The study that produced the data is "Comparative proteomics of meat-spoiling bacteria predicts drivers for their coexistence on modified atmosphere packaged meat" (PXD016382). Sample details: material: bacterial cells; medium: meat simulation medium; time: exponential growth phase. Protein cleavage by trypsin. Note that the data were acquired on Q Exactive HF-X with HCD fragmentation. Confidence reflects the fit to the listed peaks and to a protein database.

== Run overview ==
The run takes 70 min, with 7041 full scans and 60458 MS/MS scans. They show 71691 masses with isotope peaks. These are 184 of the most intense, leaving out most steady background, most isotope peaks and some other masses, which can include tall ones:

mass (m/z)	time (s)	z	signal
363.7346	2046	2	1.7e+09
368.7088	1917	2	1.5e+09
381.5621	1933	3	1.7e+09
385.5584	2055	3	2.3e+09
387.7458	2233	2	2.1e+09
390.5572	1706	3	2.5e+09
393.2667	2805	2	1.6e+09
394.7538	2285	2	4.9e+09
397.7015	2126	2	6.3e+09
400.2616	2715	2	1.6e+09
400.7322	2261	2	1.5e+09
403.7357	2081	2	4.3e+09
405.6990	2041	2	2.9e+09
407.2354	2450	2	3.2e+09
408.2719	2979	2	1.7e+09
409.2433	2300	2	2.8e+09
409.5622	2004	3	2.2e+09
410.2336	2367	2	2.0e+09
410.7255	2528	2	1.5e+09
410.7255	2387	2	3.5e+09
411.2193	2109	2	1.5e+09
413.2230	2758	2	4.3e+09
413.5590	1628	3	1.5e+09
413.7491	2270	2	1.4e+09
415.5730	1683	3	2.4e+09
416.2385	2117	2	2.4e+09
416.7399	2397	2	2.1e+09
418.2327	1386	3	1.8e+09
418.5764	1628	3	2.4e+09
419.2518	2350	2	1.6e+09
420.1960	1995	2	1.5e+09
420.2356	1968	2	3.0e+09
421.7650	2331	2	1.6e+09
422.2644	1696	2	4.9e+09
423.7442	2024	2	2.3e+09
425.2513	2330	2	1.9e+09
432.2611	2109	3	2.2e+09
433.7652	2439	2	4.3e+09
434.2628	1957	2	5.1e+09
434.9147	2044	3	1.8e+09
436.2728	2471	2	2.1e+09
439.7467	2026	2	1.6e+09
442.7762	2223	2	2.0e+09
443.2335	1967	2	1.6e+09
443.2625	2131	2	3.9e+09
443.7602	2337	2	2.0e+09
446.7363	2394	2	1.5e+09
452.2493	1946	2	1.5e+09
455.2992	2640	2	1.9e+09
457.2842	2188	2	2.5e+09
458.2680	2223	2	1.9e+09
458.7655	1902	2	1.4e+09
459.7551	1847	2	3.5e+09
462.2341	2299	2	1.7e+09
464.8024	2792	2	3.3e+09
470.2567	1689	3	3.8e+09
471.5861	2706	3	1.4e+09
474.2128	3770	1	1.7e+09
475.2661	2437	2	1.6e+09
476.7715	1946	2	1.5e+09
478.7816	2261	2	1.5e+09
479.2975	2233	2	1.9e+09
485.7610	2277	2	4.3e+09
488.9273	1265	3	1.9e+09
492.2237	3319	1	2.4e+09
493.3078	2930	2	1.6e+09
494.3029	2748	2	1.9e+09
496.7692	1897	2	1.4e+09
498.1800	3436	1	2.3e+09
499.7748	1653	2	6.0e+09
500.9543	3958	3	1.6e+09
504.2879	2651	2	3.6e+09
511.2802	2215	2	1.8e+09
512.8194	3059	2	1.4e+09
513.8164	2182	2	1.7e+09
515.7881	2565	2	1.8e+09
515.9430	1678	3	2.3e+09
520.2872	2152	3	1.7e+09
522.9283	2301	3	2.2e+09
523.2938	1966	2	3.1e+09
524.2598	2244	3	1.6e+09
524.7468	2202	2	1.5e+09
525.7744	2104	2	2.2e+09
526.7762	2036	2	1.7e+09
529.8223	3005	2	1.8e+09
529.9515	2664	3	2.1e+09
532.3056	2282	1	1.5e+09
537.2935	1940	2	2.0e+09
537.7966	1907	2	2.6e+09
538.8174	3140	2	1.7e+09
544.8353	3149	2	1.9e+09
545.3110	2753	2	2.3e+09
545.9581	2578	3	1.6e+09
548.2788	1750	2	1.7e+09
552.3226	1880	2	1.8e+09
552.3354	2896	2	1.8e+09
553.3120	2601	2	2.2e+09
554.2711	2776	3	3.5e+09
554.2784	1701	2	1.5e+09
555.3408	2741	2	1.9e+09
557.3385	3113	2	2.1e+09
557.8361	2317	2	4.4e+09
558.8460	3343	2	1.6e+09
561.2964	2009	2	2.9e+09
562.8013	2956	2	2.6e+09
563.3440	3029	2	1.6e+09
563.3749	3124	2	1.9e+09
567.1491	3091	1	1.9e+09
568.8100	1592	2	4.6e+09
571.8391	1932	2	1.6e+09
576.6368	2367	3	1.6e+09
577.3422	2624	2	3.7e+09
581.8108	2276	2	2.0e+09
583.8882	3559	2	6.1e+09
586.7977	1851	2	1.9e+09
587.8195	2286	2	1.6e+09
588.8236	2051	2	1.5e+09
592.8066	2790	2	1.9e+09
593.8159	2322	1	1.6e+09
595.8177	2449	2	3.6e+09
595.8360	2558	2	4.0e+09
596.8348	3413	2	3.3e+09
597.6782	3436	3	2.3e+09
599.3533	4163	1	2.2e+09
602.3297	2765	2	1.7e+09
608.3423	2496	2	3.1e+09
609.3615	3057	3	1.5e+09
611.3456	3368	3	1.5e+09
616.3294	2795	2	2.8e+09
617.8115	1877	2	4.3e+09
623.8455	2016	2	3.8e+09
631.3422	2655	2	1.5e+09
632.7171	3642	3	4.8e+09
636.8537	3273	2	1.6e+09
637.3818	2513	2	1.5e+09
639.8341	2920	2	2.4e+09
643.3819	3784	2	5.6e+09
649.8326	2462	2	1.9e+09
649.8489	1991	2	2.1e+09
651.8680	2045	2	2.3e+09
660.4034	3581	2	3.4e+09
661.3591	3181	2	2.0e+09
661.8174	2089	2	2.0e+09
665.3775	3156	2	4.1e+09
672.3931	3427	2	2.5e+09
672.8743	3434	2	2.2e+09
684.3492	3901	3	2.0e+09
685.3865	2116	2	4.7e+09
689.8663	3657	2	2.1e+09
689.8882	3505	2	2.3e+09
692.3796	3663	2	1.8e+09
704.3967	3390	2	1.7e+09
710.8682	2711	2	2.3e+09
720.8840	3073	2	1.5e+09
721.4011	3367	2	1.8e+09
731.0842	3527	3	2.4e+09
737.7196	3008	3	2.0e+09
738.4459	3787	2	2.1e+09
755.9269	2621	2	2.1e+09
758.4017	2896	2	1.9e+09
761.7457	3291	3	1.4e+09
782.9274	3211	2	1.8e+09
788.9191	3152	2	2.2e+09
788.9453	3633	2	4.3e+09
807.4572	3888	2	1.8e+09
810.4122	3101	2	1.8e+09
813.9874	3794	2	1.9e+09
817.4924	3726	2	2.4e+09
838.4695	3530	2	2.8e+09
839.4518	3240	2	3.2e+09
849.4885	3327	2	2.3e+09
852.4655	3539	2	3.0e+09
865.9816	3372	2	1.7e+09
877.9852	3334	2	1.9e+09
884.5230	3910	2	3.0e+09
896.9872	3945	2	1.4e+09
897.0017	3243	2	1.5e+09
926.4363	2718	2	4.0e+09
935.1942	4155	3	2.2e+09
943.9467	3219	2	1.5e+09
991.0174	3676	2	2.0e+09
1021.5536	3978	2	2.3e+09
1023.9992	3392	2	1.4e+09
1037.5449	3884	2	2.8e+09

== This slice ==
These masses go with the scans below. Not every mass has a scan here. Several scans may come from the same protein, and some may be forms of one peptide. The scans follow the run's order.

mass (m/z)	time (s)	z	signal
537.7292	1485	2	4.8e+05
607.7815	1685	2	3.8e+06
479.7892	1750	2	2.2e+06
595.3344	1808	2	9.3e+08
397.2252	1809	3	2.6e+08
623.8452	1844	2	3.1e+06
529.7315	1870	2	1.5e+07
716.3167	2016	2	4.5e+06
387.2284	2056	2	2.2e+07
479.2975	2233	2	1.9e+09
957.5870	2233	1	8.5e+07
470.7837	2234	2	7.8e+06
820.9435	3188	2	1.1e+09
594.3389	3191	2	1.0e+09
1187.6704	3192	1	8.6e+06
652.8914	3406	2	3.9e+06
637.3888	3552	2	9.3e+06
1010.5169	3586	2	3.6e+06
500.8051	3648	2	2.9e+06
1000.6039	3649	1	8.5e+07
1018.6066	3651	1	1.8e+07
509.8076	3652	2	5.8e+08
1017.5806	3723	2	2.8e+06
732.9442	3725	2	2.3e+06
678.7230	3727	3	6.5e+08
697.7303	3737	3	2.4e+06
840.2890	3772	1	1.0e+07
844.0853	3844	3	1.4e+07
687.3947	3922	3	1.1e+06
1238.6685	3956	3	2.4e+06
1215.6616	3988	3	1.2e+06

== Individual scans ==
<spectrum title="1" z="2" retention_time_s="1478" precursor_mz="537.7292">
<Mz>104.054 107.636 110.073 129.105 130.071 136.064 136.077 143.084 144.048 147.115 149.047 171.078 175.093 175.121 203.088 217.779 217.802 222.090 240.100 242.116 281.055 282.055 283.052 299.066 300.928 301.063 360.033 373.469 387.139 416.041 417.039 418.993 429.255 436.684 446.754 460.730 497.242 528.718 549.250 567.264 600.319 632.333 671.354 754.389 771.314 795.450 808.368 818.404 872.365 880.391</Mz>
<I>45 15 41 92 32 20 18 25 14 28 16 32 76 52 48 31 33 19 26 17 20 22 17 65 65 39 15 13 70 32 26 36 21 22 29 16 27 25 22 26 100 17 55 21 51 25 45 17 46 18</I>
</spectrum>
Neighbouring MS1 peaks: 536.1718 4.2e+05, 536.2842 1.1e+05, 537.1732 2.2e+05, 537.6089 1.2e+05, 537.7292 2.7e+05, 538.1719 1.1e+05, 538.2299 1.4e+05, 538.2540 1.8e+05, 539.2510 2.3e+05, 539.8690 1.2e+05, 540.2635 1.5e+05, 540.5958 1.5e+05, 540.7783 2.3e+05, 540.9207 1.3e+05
Putative IDs:
1. MATGM(+15.99)DYNR: strong
Explained peaks: 104.054 Imm-M | 136.077 Imm-Y | 175.093 a(2) | 175.121 y(1) | 203.088 b(2) | 436.684 y(7)^2+ | 528.718 precursor-H2O^2+ | 549.250 y(4)-H2O | 567.264 y(4) | 771.314 y(6) | 808.368 y(7)-CH4SO | 872.365 y(7)

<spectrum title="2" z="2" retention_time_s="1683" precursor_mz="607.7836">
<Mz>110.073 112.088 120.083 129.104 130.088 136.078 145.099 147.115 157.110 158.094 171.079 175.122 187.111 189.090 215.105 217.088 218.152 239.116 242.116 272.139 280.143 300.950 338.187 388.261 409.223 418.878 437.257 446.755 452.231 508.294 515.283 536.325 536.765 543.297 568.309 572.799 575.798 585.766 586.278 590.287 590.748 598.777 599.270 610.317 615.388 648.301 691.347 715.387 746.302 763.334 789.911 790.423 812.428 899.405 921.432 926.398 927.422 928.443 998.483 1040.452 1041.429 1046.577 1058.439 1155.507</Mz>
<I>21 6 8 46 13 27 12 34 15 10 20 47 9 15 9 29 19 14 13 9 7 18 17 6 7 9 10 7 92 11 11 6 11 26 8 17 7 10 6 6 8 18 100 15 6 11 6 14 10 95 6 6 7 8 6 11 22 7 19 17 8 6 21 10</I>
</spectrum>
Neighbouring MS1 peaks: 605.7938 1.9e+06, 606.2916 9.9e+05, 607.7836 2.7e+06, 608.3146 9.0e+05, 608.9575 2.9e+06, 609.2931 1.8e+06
Putative IDs:
1. RMATGMDYNR: very strong
Explained peaks: 112.088 Imm-R-NH3 | 136.078 Imm-Y | 157.110 y(1)-H2O | 158.094 y(1)-NH3 | 175.122 y(1) | 272.139 y(2)-NH3 | 452.231 y(3) | 598.777 precursor-H2O^2+ | 599.270 precursor-NH3^2+ | 648.301 b(6) | 746.302 b(7)-NH3 | 763.334 b(7) | 926.398 b(8) | 1040.452 b(9) | 1041.429 y(9)-NH3

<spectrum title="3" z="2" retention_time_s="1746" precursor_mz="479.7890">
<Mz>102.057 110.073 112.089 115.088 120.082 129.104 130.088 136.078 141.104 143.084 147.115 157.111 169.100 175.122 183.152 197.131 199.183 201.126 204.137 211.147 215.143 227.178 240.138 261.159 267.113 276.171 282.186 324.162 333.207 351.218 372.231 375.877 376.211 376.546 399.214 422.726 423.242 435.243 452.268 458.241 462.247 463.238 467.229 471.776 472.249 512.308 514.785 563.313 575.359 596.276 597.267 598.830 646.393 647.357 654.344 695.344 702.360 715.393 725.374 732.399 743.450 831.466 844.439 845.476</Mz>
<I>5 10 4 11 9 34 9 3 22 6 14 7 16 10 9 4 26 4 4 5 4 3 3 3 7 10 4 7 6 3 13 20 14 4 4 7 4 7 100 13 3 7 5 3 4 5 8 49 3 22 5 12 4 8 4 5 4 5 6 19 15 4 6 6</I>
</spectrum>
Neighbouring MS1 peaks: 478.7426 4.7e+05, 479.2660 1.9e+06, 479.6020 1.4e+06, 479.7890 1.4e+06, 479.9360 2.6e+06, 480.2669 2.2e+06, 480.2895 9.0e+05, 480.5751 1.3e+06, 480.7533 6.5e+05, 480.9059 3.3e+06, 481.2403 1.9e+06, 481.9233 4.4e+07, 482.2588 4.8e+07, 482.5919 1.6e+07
Putative IDs:
1. LIDDKINK: strong
Explained peaks: 129.104 y(1)-H2O | 130.088 y(1)-NH3 | 147.115 y(1) | 199.183 a(2) | 227.178 b(2) | 261.159 y(2) | 423.242 y(7)^2+ | 732.399 y(6) | 845.476 y(7)
Likely interfering peptide: HESLEVPASNVKK, 3+, precursor 479.94. Ions: 267.113 b(2) | 467.229 b(4) | 575.359 y(5) | 596.276 b(5) | 646.393 y(6) | 695.344 b(6) | 743.450 y(7)

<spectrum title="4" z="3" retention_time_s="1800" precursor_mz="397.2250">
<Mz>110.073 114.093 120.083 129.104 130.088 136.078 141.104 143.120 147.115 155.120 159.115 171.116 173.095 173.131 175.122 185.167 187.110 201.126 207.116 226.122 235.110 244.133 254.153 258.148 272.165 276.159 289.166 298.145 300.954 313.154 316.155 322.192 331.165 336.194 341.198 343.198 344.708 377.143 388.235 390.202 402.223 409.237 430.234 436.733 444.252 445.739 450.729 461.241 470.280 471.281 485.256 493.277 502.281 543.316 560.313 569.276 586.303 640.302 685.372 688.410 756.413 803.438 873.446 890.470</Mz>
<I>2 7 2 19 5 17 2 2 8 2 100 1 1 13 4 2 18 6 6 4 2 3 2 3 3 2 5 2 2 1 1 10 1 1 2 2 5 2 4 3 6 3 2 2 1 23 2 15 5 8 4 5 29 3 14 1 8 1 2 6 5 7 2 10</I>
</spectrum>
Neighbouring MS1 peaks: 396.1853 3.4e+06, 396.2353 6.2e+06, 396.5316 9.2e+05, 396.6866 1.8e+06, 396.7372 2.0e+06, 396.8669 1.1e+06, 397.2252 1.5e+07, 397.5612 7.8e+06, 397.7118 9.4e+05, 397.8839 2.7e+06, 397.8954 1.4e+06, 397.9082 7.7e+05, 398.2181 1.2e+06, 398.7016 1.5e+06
Putative IDs:
1. SVLSDKVANEK: very strong
Explained peaks: 129.104 y(1)-H2O | 130.088 y(1)-NH3 | 143.120 int. VA-CO | 147.115 y(1) | 159.115 a(2) | 171.116 int. VA | 173.131 int. LS-CO | 187.110 b(2) | 201.126 int. LS | 244.133 int. DK | 258.148 y(2)-H2O | 276.159 y(2) | 298.145 int. LSD-H2O | 313.154 int. SDK-H2O | 316.155 int. LSD | 331.165 int. SDK | 336.194 y(6)-NH3^2+ | 344.708 y(6)^2+ | 390.202 y(3) | 402.223 y(7)^2+ | 430.234 int. SDKV | 436.733 y(8)-H2O^2+ | 444.252 int. LSDK | 445.739 y(8)^2+ | 461.241 y(4) | 493.277 y(9)-H2O^2+ | 502.281 y(9)^2+ | 560.313 y(5) | 688.410 y(6) | 803.438 y(7) | 873.446 y(8)-NH3 | 890.470 y(8)

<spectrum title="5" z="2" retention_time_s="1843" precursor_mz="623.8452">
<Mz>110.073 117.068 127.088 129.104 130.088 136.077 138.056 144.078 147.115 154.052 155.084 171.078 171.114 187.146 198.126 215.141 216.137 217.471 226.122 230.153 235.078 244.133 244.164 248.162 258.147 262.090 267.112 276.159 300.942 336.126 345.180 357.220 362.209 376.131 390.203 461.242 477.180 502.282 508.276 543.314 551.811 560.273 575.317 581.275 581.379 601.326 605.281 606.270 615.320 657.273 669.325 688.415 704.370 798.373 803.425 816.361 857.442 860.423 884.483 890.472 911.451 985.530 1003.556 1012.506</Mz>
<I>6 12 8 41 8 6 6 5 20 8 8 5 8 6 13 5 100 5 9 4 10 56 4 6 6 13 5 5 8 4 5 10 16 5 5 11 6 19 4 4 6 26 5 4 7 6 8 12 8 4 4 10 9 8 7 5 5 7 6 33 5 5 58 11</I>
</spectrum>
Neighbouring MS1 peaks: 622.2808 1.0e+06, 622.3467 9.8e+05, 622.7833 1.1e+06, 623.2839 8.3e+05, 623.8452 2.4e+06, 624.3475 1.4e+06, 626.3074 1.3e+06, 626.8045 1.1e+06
Relative to scan 4, this peptide measures about 57.02 Da heavier. Shared peaks include scan 4's y(1), y(2), y(3), y(4), y(6), y(8) and y(9)^2+. Shifted by that mass: scan 4's b(2) to 244.133.
Putative IDs:
1. (+57.02)-SVLSDKVANEK: moderate
Explained peaks: 117.068 a(1) | 129.104 y(1)-H2O | 130.088 y(1)-NH3 | 147.115 y(1) | 171.114 int. VA | 216.137 a(2) | 226.122 b(2)-H2O | 244.133 b(2) | 258.147 y(2)-H2O | 276.159 y(2) | 357.220 b(3) | 390.203 y(3) | 461.242 y(4) | 502.282 y(9)^2+ | 551.811 y(10)^2+ | 688.415 y(6) | 890.472 y(8) | 1003.556 y(9)

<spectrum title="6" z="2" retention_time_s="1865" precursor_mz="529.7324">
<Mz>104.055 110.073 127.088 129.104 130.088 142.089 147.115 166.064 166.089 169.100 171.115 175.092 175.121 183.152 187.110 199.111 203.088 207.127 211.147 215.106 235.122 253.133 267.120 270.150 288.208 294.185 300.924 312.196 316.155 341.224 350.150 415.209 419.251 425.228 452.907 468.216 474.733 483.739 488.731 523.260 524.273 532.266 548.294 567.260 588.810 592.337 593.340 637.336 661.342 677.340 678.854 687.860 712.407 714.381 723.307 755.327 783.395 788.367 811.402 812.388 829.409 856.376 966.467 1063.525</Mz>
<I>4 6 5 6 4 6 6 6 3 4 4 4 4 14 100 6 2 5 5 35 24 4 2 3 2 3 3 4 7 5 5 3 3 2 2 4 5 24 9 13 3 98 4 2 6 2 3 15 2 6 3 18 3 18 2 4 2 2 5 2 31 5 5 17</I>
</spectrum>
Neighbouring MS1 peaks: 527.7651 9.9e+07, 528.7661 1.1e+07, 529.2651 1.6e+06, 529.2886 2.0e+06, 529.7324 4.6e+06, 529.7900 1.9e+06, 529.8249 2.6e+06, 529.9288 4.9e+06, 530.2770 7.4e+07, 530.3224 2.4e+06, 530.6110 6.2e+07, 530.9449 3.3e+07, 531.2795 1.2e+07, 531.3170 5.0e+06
Against scan 1, this peptide measures about 15.99 Da lighter. The peaks in common include that scan's b(2), y(1) and y(4). Shifted by that mass: scan 1's y(6) to 755.327, y(7) to 856.376.
Putative IDs:
1. MATGMDYNR: strong
Explained peaks: 104.055 Imm-M | 175.092 a(2) | 175.121 y(1) | 203.088 b(2) | 567.260 y(4) | 755.327 y(6) | 856.376 y(7)

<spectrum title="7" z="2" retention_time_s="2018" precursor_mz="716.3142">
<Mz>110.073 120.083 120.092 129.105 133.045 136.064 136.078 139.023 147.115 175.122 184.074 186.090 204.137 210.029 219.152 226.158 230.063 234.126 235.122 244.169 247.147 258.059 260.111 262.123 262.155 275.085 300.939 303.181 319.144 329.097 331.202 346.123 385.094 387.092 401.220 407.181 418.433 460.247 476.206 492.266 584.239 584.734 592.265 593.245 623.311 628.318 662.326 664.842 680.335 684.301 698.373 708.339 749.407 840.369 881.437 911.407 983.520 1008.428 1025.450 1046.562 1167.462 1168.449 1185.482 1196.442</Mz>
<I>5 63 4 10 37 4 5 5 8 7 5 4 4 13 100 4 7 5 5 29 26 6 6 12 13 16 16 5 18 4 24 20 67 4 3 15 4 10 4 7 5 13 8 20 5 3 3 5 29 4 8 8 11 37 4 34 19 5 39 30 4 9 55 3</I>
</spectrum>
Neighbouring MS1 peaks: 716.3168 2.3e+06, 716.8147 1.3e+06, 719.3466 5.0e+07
Putative IDs:
1. FVC(+57.02)NAC(+57.02)GYESPK: very strong
Explained peaks: 120.083 Imm-F | 129.105 y(1)-H2O | 133.045 Imm-C(cam) | 136.078 Imm-Y | 147.115 y(1) | 186.090 int. NA | 219.152 a(2) | 226.158 y(2)-H2O | 244.169 y(2) | 247.147 b(2) | 260.111 int. VC(+57.02) | 275.085 int. C(+57.02)N | 331.202 y(3) | 346.123 int. C(+57.02)NA | 407.181 b(3) | 460.247 y(4) | 584.239 y(10)-H2O^2+ | 584.734 y(10)-NH3^2+ | 592.265 b(5) | 593.245 y(10)^2+ | 623.311 y(5) | 662.326 y(6)-H2O | 680.335 y(6) | 840.369 y(7) | 911.407 y(8) | 1008.428 y(9)-NH3 | 1025.450 y(9) | 1168.449 y(10)-NH3 | 1185.482 y(10)

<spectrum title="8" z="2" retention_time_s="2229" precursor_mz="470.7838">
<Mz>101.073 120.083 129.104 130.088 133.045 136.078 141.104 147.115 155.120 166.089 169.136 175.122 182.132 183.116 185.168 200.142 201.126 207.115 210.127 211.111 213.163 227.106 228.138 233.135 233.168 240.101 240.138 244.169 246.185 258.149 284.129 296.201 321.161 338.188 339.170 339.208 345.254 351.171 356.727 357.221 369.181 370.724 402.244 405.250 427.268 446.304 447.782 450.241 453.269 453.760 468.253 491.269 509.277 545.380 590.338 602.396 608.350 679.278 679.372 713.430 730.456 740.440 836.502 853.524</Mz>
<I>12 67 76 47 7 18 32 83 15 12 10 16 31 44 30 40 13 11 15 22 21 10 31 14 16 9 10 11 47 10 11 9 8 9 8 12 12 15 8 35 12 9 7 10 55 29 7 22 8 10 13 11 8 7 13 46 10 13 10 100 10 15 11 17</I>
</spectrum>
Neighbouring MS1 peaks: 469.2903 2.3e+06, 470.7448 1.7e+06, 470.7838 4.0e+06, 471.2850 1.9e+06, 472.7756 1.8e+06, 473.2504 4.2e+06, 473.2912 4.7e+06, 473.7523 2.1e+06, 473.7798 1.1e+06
Putative IDs:
1. N(-17.03)LQGVTVVK: weak
2. NLQ(-17.03)GVTVVK: very weak
Localization is not certain.
Explained peaks for the leading candidate: 101.073 Imm-Q | 129.104 y(1)-H2O | 130.088 y(1)-NH3 | 147.115 y(1) | 183.116 a(2) | 211.111 b(2) | 240.138 int. GVT-H2O | 246.185 y(2) | 258.149 int. GVT | 321.161 b(3)-H2O | 339.170 b(3) | 345.254 y(3) | 356.727 y(7)-H2O^2+ | 357.221 y(7)-NH3^2+ | 446.304 y(4) | 602.396 y(6) | 713.430 y(7)-NH3 | 730.456 y(7)

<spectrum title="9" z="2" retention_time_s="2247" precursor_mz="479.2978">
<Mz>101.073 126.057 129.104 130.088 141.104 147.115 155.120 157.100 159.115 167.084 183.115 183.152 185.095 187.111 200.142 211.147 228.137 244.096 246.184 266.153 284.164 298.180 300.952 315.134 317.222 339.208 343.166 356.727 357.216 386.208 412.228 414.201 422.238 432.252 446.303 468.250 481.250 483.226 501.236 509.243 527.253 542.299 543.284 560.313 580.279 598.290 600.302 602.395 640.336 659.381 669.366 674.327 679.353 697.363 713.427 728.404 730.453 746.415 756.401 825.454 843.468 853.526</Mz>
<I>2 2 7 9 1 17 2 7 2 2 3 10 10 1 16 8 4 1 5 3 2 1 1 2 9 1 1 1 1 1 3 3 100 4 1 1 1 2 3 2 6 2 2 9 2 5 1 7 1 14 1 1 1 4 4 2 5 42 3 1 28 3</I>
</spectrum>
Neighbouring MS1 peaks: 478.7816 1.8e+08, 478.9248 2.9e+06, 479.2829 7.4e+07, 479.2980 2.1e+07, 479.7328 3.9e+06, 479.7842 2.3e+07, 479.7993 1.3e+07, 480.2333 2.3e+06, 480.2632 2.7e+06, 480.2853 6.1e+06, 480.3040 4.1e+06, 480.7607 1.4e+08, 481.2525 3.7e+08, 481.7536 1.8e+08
Putative IDs:
1. NLQGVTVVK: very strong
Explained peaks: 101.073 Imm-Q | 129.104 y(1)-H2O | 130.088 y(1)-NH3 | 147.115 y(1) | 200.142 a(2) | 228.137 b(2) | 246.184 y(2) | 356.727 y(7)-H2O^2+ | 357.216 y(7)-NH3^2+ | 446.303 y(4) | 602.395 y(6) | 713.427 y(7)-NH3 | 730.453 y(7)
Likely interfering peptide: IPSVQDAVK, 2+, precursor 478.78. Ions: 211.147 b(2) | 298.180 b(3) | 317.222 y(3) | 432.252 y(4) | 560.313 y(5) | 640.336 b(6) | 659.381 y(6) | 746.415 y(7) | 843.468 y(8)

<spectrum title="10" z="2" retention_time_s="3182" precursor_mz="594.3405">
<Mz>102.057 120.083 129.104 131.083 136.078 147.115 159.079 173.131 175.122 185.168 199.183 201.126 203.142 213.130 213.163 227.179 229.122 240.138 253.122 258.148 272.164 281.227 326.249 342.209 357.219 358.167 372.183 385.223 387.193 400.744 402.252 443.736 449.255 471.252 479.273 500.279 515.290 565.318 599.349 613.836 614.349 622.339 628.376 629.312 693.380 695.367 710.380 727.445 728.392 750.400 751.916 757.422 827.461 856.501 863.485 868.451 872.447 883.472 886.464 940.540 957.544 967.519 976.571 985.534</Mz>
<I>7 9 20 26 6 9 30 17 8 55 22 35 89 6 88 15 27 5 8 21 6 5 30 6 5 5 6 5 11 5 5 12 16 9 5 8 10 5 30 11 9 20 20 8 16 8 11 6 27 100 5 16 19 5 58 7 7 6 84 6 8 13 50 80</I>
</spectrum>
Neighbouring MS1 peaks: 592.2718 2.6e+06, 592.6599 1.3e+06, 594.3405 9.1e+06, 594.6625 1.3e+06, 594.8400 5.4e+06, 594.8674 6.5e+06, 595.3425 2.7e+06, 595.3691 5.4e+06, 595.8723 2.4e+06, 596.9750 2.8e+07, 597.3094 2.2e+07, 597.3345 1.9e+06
Putative IDs:
1. SAVEKIEEVLA: very strong
Explained peaks: 102.057 Imm-E | 131.083 a(2) | 159.079 b(2) | 203.142 y(2) | 240.138 b(3)-H2O | 258.148 b(3) | 342.209 int. EVL | 357.219 int. VEK | 358.167 int. EEV | 372.183 int. IEE | 387.193 b(4) | 443.736 b(8)^2+ | 471.252 int. IEEV | 500.279 int. EKIE | 515.290 b(5) | 628.376 b(6) | 757.422 b(7) | 868.451 b(8)-H2O | 886.464 b(8) | 957.544 a(9) | 967.519 b(9)-H2O | 985.534 b(9)
Likely interfering peptide: IVILGAGYGGLR, 2+, precursor 594.87. Ions: 175.122 y(1) | 213.163 b(2) | 326.249 b(3) | 402.252 y(4) | 565.318 y(5) | 622.339 y(6) | 693.380 y(7) | 750.400 y(8) | 863.485 y(9) | 976.571 y(10)

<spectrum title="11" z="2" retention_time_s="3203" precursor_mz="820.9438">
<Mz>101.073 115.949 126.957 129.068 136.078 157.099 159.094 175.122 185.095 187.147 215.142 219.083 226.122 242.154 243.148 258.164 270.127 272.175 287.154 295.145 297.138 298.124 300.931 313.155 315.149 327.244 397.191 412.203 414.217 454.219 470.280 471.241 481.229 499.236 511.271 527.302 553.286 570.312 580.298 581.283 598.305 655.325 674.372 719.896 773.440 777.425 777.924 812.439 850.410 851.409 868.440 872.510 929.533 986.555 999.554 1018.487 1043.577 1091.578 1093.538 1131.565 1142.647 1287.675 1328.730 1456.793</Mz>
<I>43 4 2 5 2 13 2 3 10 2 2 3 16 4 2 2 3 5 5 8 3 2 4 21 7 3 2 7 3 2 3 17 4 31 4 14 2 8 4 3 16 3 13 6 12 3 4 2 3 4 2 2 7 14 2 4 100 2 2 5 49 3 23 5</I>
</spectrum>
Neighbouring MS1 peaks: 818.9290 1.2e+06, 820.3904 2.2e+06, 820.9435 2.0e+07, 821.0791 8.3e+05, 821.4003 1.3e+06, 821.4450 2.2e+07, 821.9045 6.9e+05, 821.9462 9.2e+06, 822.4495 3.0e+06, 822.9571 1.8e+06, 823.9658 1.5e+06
Putative IDs:
1. SPQWVGGGVVFGPTPR: very strong
Explained peaks: 101.073 Imm-Q | 157.099 a(2) | 159.094 Imm-W | 175.122 y(1) | 185.095 b(2) | 226.122 int. PQ | 272.175 y(2) | 287.154 int. QW-CO | 295.145 b(3)-H2O | 313.155 b(3) | 315.149 int. QW | 412.203 int. PQW | 414.217 int. QWV | 470.280 y(4) | 471.241 a(4) | 481.229 b(4)-H2O | 499.236 b(4) | 511.271 int. PQWV | 527.302 y(5) | 570.312 a(5) | 580.298 b(5)-H2O | 581.283 b(5)-NH3 | 598.305 b(5) | 655.325 b(6) | 674.372 y(6) | 719.896 y(14)-H2O^2+ | 773.440 y(7) | 777.425 y(15)^2+ | 777.924 y(15)^2+ 13C | 851.409 b(9)-NH3 | 868.440 b(9) | 872.510 y(8) | 929.533 y(9) | 986.555 y(10) | 1043.577 y(11) | 1142.647 y(12) | 1328.730 y(13) | 1456.793 y(14)

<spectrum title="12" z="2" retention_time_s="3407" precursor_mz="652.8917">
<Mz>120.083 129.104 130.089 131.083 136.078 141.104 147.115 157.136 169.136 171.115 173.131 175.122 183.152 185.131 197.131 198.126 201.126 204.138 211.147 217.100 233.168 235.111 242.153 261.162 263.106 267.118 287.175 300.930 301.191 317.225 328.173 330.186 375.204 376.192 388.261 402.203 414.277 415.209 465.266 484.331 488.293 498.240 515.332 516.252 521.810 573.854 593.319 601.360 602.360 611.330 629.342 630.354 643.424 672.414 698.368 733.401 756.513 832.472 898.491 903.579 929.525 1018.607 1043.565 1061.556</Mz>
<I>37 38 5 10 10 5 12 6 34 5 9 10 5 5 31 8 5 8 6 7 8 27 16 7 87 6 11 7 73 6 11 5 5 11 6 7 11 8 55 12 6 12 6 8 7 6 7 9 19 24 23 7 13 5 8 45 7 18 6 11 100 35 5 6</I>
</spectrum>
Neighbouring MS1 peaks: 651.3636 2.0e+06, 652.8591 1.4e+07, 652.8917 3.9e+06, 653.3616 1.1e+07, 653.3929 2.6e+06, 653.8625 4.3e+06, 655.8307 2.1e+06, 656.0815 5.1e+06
Putative IDs:
1. (+57.02)-TKDFIAALAGLK: moderate
2. TK(+57.02)DFIAALAGLK: very weak
Localization is not certain.
Explained peaks for the leading candidate: 120.083 Imm-F | 129.104 y(1)-H2O | 130.089 y(1)-NH3 | 131.083 a(1) | 147.115 y(1) | 242.153 int. LAG | 287.175 b(2) | 317.225 y(3) | 376.192 int. DFI | 388.261 y(4) | 402.203 b(3) | 573.854 y(11)^2+ | 643.424 y(7) | 733.401 b(6) | 756.513 y(8) | 903.579 y(9) | 1018.607 y(10)

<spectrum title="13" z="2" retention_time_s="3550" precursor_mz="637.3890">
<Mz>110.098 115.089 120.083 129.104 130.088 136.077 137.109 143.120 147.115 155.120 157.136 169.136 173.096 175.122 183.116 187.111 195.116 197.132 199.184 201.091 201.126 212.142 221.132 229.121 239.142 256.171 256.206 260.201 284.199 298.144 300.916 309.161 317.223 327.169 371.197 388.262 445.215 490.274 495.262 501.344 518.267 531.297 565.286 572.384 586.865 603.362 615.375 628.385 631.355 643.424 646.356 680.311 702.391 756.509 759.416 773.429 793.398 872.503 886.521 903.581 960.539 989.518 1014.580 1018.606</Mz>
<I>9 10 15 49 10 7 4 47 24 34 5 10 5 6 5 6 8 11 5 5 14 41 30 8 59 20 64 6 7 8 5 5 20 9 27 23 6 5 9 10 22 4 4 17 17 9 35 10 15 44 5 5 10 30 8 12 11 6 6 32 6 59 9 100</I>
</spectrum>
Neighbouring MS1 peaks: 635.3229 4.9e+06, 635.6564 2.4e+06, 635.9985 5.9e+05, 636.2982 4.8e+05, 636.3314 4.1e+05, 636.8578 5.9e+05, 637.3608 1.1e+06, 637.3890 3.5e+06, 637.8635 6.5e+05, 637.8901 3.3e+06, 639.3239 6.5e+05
Putative IDs:
1. (+26.02)-TKDFIAALAGLK: strong
Explained peaks: 120.083 Imm-F | 129.104 y(1)-H2O | 130.088 y(1)-NH3 | 147.115 y(1) | 239.142 b(2)-NH3 | 256.171 b(2) | 260.201 y(2) | 317.223 y(3) | 371.197 b(3) | 388.262 y(4) | 490.274 a(4) | 501.344 y(5) | 518.267 b(4) | 572.384 y(6) | 603.362 a(5) | 628.385 precursor-H2O^2+ | 631.355 b(5) | 643.424 y(7) | 702.391 b(6) | 756.509 y(8) | 773.429 b(7) | 886.521 b(8) | 903.581 y(9) | 1014.580 b(10) | 1018.606 y(10)

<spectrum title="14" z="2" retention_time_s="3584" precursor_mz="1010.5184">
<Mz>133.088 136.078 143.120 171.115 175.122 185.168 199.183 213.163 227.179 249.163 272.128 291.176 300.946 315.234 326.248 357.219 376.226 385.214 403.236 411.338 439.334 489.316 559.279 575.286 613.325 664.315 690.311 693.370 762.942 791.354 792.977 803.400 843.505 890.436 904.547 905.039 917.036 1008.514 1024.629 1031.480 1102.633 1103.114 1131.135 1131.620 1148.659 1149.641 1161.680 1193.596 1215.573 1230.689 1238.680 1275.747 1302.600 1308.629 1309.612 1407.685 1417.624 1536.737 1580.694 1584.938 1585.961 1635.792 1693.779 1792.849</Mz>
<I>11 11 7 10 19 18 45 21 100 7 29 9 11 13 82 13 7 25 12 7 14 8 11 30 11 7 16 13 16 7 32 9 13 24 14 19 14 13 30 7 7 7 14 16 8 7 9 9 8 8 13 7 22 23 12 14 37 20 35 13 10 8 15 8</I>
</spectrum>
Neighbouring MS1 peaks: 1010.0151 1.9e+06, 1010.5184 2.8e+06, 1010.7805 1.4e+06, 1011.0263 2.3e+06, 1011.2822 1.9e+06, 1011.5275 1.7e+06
Putative IDs:
1. DVGLVEVDNASEVFLEER: strong
Explained peaks: 175.122 y(1) | 272.128 b(3) | 357.219 a(4) | 385.214 b(4) | 613.325 b(6) | 693.370 y(5) | 1008.514 y(8) | 1193.596 y(10) | 1308.629 y(11) | 1407.685 y(12) | 1536.737 y(13) | 1635.792 y(14)

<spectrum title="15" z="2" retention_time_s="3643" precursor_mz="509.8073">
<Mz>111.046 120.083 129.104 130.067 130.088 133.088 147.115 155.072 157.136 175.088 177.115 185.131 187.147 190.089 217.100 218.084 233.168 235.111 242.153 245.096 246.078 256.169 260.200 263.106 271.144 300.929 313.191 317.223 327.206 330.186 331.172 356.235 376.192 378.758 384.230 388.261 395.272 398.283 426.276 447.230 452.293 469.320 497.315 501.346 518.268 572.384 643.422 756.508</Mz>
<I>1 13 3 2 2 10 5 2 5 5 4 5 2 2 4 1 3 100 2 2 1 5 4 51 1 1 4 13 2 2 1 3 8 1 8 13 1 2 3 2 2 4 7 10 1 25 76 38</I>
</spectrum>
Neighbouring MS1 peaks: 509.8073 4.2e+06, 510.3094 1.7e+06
Against scan 13, this peptide measures about 255.16 Da lighter. Recurring here: scan 13's y(1), y(2), y(3), y(4), y(5), y(6), y(7) and y(8). Shifted by that mass: scan 13's b(4) to 263.106 (b(2) here), b(5) to 376.192 (b(3) here), b(6) to 447.230 (b(4) here), b(7) to 518.268 (b(5) here).
Putative IDs:
1. DFIAALAGLK: very strong
Explained peaks: 120.083 Imm-F | 129.104 y(1)-H2O | 130.088 y(1)-NH3 | 147.115 y(1) | 157.136 int. IA-CO | 185.131 int. IA | 235.111 a(2) | 242.153 int. LAG | 245.096 b(2)-H2O | 256.169 int. IAA | 260.200 y(2) | 263.106 b(2) | 313.191 int. ALAG | 317.223 y(3) | 327.206 int. AALA | 376.192 b(3) | 378.758 y(8)^2+ | 388.261 y(4) | 447.230 b(4) | 452.293 y(9)^2+ | 501.346 y(5) | 518.268 b(5) | 572.384 y(6) | 643.422 y(7) | 756.508 y(8)

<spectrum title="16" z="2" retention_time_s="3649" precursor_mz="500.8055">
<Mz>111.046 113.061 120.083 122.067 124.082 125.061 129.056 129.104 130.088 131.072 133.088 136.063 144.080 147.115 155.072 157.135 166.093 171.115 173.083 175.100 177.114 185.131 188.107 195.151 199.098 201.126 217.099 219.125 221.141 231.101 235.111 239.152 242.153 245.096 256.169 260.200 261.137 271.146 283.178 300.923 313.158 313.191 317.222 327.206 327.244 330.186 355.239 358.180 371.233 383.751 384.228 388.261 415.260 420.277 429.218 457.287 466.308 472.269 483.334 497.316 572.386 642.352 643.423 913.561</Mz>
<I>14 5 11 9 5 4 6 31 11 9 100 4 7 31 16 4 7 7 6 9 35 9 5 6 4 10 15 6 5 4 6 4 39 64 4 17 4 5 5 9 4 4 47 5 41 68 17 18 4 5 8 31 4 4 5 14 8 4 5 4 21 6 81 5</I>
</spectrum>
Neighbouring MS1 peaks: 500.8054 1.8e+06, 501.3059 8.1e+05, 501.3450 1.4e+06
Relative to scan 15, this peptide measures about 18.00 Da lighter. The peaks in common include that scan's y(1), y(2), y(3), y(4), y(6) and y(7). Moved by the same mass: scan 15's b(2) to 245.096, b(3) to 358.180, b(4) to 429.218.
Putative IDs:
1. D(-18.01)FIAALAGLK: strong
Explained peaks: 120.083 Imm-F | 129.104 y(1)-H2O | 130.088 y(1)-NH3 | 147.115 y(1) | 157.135 int. IA-CO | 171.115 int. GL | 185.131 int. IA | 217.099 a(2) | 242.153 int. LAG | 245.096 b(2) | 256.169 int. IAA | 260.200 y(2) | 313.191 int. ALAG | 317.222 y(3) | 327.206 int. AALA | 330.186 a(3) | 355.239 int. LAGL | 358.180 b(3) | 371.233 y(4)-NH3 | 388.261 y(4) | 429.218 b(4) | 572.386 y(6) | 643.423 y(7)

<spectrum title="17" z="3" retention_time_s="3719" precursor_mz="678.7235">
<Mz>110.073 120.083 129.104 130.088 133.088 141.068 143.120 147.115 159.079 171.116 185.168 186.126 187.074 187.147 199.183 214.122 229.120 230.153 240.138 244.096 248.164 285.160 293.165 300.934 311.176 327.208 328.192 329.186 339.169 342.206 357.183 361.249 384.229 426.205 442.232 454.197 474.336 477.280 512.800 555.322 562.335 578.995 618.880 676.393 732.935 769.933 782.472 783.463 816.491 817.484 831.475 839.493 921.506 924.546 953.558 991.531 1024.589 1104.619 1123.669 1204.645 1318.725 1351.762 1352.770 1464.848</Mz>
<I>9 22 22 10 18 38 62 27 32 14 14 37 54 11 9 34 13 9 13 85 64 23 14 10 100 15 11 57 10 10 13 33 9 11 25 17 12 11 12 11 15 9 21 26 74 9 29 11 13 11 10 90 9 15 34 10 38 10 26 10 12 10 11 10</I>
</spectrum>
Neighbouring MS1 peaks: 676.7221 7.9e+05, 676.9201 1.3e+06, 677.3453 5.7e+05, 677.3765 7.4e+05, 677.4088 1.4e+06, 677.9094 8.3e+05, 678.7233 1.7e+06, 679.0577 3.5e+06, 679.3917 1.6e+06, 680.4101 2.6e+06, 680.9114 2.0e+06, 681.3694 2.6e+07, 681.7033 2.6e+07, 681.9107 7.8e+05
Putative IDs:
1. ADGINVLDIVAHDNLIITK: very strong
Explained peaks: 110.073 Imm-H | 129.104 y(1)-H2O | 130.088 y(1)-NH3 | 143.120 int. GI-CO | 147.115 y(1) | 159.079 a(2) | 171.116 int. GI | 186.126 int. NV-CO | 187.074 b(2) | 214.122 int. NV | 229.120 int. LD | 230.153 y(2)-H2O | 244.096 b(3) | 248.164 y(2) | 285.160 int. GIN | 327.208 int. INV | 328.192 int. VLD | 329.186 a(4) | 339.169 b(4)-H2O | 342.206 int. LDI | 357.183 b(4) | 361.249 y(3) | 384.229 int. GINV | 442.232 int. NVLD | 454.197 b(5)-NH3 | 474.336 y(4) | 477.280 y(8)^2+ | 512.800 y(9)^2+ | 562.335 y(10)^2+ | 618.880 y(11)^2+ | 676.393 y(12)^2+ | 732.935 y(13)^2+ | 782.472 y(14)^2+ | 816.491 y(7) | 839.493 y(15)^2+ | 924.546 y(17)^2+ | 953.558 y(8) | 1024.589 y(9) | 1123.669 y(10)

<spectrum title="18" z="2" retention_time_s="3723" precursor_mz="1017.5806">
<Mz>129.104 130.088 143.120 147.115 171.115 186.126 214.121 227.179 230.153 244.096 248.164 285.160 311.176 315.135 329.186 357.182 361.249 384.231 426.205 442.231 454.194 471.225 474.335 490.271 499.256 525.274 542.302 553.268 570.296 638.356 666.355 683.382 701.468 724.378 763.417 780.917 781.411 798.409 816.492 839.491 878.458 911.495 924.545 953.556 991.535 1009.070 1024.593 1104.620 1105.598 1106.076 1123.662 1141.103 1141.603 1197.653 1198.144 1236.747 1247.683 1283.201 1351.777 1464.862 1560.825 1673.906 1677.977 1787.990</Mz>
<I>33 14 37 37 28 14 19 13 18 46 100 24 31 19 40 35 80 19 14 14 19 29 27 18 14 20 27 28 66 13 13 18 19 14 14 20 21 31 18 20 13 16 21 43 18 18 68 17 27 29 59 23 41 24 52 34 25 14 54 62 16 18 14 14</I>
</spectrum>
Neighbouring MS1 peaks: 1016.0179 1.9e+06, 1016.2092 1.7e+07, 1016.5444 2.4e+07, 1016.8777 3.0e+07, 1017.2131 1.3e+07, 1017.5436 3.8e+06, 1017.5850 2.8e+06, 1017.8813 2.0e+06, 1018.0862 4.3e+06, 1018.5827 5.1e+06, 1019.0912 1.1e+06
Same neutral mass as scan 17, in a different charge state and at about the same time. Shared peaks include scan 17's y(3), y(4), y(7), y(8), y(9), y(10), y(15)^2+ and y(17)^2+.
Putative IDs:
1. ADGINVLDIVAHDNLIITK: very strong
Explained peaks: 129.104 y(1)-H2O | 130.088 y(1)-NH3 | 143.120 int. GI-CO | 147.115 y(1) | 171.115 int. GI | 186.126 int. NV-CO | 214.121 int. NV | 227.179 int. LI | 230.153 y(2)-H2O | 244.096 b(3) | 248.164 y(2) | 285.160 int. GIN | 329.186 a(4) | 357.182 b(4) | 361.249 y(3) | 384.231 int. GINV | 471.225 b(5) | 474.335 y(4) | 542.302 a(6) | 553.268 b(6)-NH3 | 570.296 b(6) | 666.355 b(7)-NH3 | 683.382 b(7) | 701.468 y(6) | 724.378 b(14)^2+ | 780.917 b(15)^2+ | 798.409 b(8) | 816.492 y(7) | 839.491 y(15)^2+ | 911.495 b(9) | 924.545 y(17)^2+ | 953.556 y(8) | 1009.070 precursor-NH3^2+ | 1024.593 y(9) | 1123.662 y(10) | 1236.747 y(11) | 1351.777 y(12) | 1464.862 y(13) | 1560.825 b(15) | 1673.906 b(16) | 1677.977 y(15)

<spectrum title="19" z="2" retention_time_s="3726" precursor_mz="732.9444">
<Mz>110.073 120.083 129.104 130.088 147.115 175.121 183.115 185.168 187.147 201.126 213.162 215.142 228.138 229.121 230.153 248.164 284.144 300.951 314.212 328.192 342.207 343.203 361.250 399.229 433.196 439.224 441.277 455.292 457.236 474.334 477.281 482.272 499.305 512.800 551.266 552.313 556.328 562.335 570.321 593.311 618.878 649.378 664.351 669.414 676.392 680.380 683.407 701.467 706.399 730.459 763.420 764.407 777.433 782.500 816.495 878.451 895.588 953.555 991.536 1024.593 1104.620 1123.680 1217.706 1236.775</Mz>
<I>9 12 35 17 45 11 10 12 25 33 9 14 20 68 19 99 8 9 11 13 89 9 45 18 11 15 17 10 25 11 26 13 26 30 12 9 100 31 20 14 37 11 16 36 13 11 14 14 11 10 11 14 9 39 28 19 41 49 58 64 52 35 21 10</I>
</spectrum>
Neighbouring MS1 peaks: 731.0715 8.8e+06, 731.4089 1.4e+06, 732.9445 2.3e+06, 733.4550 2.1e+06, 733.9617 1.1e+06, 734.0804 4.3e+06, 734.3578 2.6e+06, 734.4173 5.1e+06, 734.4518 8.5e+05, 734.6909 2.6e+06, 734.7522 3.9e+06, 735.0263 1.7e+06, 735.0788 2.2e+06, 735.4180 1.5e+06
Compared with scan 18, the neutral mass is about 569.27 Da lighter. Shared peaks include that scan's y(1), y(2), y(3), y(4), y(6), y(7), y(8) and y(9). Moved by the same mass: scan 18's b(15) to 991.536 (b(9) here), b(16) to 1104.620 (b(10) here).
Putative IDs:
1. LDIVAHDNLIITK: strong
Explained peaks: 110.073 Imm-H | 129.104 y(1)-H2O | 130.088 y(1)-NH3 | 147.115 y(1) | 185.168 int. IV-CO | 187.147 int. IT-CO | 201.126 a(2) | 213.162 int. IV | 215.142 int. IT | 228.138 int. NL | 229.121 b(2) | 230.153 y(2)-H2O | 248.164 y(2) | 314.212 a(3) | 328.192 int. DIV | 342.207 b(3) | 361.250 y(3) | 399.229 int. DIVA | 441.277 b(4) | 474.334 y(4) | 477.281 y(8)^2+ | 512.800 y(9)^2+ | 562.335 y(10)^2+ | 618.878 y(11)^2+ | 649.378 b(6) | 676.392 y(12)^2+ | 701.467 y(6) | 764.407 b(7) | 816.495 y(7) | 878.451 b(8) | 953.555 y(8) | 991.536 b(9) | 1024.593 y(9) | 1104.620 b(10) | 1217.706 b(11)

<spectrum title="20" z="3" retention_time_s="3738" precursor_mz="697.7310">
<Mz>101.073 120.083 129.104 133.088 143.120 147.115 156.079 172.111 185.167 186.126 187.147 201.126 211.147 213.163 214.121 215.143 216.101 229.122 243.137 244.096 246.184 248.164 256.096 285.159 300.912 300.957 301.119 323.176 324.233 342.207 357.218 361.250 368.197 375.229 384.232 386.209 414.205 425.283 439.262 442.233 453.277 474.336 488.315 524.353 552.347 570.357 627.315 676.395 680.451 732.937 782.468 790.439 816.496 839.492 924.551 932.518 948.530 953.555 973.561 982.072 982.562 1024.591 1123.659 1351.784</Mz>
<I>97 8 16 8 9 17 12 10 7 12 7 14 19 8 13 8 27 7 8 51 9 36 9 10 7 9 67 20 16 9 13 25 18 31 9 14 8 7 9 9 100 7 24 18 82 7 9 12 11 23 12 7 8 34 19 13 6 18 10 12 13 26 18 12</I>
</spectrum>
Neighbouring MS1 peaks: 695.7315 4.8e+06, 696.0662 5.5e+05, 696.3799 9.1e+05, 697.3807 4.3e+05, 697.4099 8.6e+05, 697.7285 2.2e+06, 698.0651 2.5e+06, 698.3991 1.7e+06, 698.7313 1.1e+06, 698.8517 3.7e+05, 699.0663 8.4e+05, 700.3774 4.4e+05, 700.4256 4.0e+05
Against scan 17, the neutral mass is about 57.02 Da heavier. The peaks in common include scan 17's y(8), y(9), y(10), y(12)^2+, y(13)^2+, y(14)^2+, y(15)^2+ and y(17)^2+. Shifted by that mass: scan 17's b(2) to 244.096, b(3) to 301.119, b(4) to 414.205.
Putative IDs:
1. (+57.02)-ADGINVLDIVAHDNLIITK: moderate
Explained peaks: 101.073 a(1) | 129.104 y(1)-H2O | 147.115 y(1) | 185.167 int. VL-CO | 186.126 int. NV-CO | 187.147 int. IT-CO | 201.126 int. LD-CO | 213.163 int. VL | 214.121 int. NV | 215.143 int. IT | 216.101 a(2) | 229.122 int. LD | 244.096 b(2) | 248.164 y(2) | 285.159 int. GIN | 301.119 b(3) | 342.207 int. LDI | 361.250 y(3) | 384.232 int. GINV | 386.209 a(4) | 414.205 b(4) | 442.233 int. NVLD | 474.336 y(4) | 627.315 b(6) | 676.395 y(12)^2+ | 732.937 y(13)^2+ | 782.468 y(14)^2+ | 816.496 y(7) | 839.492 y(15)^2+ | 924.551 y(17)^2+ | 953.555 y(8) | 982.072 y(18)^2+ | 1024.591 y(9) | 1123.659 y(10) | 1351.784 y(12)

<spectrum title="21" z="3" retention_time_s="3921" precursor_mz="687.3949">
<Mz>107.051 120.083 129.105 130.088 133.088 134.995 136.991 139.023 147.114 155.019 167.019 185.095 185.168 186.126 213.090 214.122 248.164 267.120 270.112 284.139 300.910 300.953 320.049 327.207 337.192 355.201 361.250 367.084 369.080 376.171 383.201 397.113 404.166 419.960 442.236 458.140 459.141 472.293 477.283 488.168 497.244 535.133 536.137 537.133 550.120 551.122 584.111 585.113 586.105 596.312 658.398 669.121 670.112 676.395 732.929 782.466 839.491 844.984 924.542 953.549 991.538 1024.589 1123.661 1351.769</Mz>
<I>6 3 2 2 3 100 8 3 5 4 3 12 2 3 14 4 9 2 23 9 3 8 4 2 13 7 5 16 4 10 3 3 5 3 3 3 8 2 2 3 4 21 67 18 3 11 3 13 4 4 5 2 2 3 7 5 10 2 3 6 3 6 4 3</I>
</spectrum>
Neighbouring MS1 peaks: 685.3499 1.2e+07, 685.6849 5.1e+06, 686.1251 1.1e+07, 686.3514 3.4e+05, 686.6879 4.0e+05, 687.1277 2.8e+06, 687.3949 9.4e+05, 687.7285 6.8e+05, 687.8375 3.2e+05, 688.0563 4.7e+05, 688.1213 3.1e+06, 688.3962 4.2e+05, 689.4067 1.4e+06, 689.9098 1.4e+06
Against scan 17, this peptide measures about 26.01 Da heavier. Recurring here: that scan's y(8)^2+, y(9), y(10), y(12)^2+, y(13)^2+, y(14)^2+, y(15)^2+ and y(17)^2+. Shifted by that mass: scan 17's b(2) to 213.090, b(3) to 270.112, b(4) to 383.201.
Putative IDs:
1. (+26.02)-ADGINVLDIVAHDNLIITK: strong
Explained peaks: 129.105 y(1)-H2O | 130.088 y(1)-NH3 | 147.114 y(1) | 185.095 a(2) | 213.090 b(2) | 248.164 y(2) | 270.112 b(3) | 327.207 int. INV | 355.201 a(4) | 361.250 y(3) | 383.201 b(4) | 442.236 int. NVLD | 477.283 y(8)^2+ | 497.244 b(5) | 596.312 b(6) | 676.395 y(12)^2+ | 732.929 y(13)^2+ | 782.466 y(14)^2+ | 839.491 y(15)^2+ | 924.542 y(17)^2+ | 953.549 y(8) | 1024.589 y(9) | 1123.661 y(10) | 1351.769 y(12)

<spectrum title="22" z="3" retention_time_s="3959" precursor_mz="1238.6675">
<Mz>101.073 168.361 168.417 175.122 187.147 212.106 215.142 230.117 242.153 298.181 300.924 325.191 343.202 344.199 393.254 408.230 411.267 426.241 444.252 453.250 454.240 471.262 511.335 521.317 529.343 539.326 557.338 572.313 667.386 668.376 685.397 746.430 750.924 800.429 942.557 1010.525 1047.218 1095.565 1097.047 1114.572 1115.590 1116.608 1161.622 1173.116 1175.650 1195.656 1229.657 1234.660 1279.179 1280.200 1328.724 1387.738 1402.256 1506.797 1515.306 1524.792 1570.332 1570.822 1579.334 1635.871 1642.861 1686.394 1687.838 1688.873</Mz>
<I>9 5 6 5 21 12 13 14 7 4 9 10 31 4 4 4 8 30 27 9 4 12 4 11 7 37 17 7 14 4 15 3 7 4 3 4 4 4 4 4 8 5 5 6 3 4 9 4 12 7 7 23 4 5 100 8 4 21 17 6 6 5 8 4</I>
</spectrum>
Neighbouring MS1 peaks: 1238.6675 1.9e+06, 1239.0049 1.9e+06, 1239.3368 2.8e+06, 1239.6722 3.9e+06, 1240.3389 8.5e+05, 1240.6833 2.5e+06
Putative IDs:
1. TIQTLQPEFVVIDSIQTIYHPDVTSAAGSVTQVR: strong
Explained peaks: 101.073 Imm-Q | 175.122 y(1) | 187.147 a(2) | 212.106 int. QT-H2O | 215.142 b(2) | 230.117 int. QT | 242.153 int. IQ | 325.191 b(3)-H2O | 343.202 b(3) | 426.241 b(4)-H2O | 444.252 b(4) | 471.262 int. QTLQ | 529.343 a(5) | 539.326 b(5)-H2O | 557.338 b(5) | 572.313 int. PEFVV | 667.386 b(6)-H2O | 668.376 b(6)-NH3 | 685.397 b(6) | 746.430 y(7) | 800.429 y(8)-NH3 | 1115.590 y(21)^2+ | 1173.116 y(22)^2+ | 1175.650 y(12) | 1229.657 y(23)^2+ | 1279.179 y(24)^2+ | 1328.724 y(25)^2+ | 1387.738 y(14) | 1402.256 y(26)^2+ | 1506.797 y(28)-NH3^2+ | 1515.306 y(28)^2+ | 1524.792 y(15) | 1570.332 y(29)-H2O^2+ | 1570.822 y(29)-NH3^2+ | 1579.334 y(29)^2+ | 1635.871 y(30)^2+ | 1686.394 y(31)^2+

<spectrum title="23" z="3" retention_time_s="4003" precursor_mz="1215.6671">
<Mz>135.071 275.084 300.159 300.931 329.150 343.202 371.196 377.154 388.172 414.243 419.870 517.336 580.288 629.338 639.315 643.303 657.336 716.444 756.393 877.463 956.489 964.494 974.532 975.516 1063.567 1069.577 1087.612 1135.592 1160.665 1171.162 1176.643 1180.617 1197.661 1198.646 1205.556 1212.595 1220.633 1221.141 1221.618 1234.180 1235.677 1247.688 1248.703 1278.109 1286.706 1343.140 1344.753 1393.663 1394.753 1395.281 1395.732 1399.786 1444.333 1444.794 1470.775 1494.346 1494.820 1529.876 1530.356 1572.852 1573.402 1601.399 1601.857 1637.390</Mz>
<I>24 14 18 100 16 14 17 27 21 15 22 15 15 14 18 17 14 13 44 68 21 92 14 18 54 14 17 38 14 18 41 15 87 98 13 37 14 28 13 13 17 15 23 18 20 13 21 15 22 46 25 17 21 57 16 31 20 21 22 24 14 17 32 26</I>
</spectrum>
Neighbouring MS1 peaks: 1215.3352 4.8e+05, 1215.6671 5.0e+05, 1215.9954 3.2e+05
Putative IDs:
1. LEGAAGSAVVTSMEGTRPVLVEIQ(+0.98)ALVSPTVYGNAR as its M+1 isotope: weak
2. LEGAAGSAVVTSMEGTRPVLVEIQALVSPTVYGNAR as its M+2 isotope: weak
The 1 Da shift has two readings: isotope or deamidation.
Explained peaks for the leading candidate: 300.159 b(3) | 329.150 int. EGAA | 343.202 a(4) | 371.196 b(4) | 580.288 y(5) | 639.315 b(8)-H2O | 657.336 b(8) | 756.393 b(9) | 877.463 y(8) | 964.494 y(9) | 1063.567 y(10) | 1171.162 y(22)^2+ | 1176.643 y(11) | 1235.677 y(23)^2+ | 1247.688 y(12) | 1444.794 y(27)^2+ | 1601.857 y(31)^2+ | 1637.390 y(32)^2+

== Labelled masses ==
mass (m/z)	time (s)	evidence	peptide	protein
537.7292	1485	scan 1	MATGM(+15.99)DYNR	radA
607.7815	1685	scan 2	RMATGMDYNR	radA
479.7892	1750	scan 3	LIDDKINK	Uncharacterized protein (A0A2X0QH18)
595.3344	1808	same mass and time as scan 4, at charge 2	SVLSDKVANEK	rplD
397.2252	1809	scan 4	SVLSDKVANEK	rplD
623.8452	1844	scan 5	(+57.02)-SVLSDKVANEK (uncertain)	rplD, if the peptide is right
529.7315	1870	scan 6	MATGMDYNR	radA
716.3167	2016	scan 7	FVC(+57.02)NAC(+57.02)GYESPK	radA
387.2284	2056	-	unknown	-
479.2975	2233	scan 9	NLQGVTVVK	rplD
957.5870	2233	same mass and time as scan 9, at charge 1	NLQGVTVVK	rplD
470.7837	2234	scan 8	N(-17.03)LQGVTVVK (only a guess)	rplD, if the peptide is right
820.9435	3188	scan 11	SPQWVGGGVVFGPTPR	rplD
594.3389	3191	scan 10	SAVEKIEEVLA	rplD
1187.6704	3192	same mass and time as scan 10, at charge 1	SAVEKIEEVLA	rplD
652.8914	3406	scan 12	(+57.02)-TKDFIAALAGLK (uncertain)	rplD, if the peptide is right
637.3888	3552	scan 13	(+26.02)-TKDFIAALAGLK	rplD
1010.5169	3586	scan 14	DVGLVEVDNASEVFLEER	radA
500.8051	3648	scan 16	D(-18.01)FIAALAGLK	rplD
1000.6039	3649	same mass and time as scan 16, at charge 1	D(-18.01)FIAALAGLK	rplD
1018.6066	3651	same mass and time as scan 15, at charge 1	DFIAALAGLK	rplD
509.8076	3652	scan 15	DFIAALAGLK	rplD
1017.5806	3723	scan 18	ADGINVLDIVAHDNLIITK	rplD
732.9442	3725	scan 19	LDIVAHDNLIITK	rplD
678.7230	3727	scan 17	ADGINVLDIVAHDNLIITK	rplD
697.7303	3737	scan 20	(+57.02)-ADGINVLDIVAHDNLIITK (uncertain)	rplD, if the peptide is right
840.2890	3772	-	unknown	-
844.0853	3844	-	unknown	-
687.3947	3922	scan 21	(+26.02)-ADGINVLDIVAHDNLIITK	rplD
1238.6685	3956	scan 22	TIQTLQPEFVVIDSIQTIYHPDVTSAAGSVTQVR	radA
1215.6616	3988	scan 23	LEGAAGSAVVTSMEGTRPVLVEIQ(+0.98)ALVSPTVYGNAR as its M+1 isotope (uncertain)	radA

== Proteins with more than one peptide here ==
- Scans 1, 2, 6, 7, 14, 22 and 23: 6 peptides of DNA repair protein RadA (radA, A0A1D2KGY7). These scans cover residues 10-21, 164-197 and 273-336 of its 461 residues.
- Scans 4, 9, 10, 11, 13, 15, 16, 17, 18, 19 and 21: 8 peptides of Large ribosomal subunit protein uL4 (rplD, A0A1D2KCZ3). These scans cover residues 80-95, 112-122, 136-147 and 169-207 of its 207 residues. Scans 5, 8, 12 and 20 may belong here too.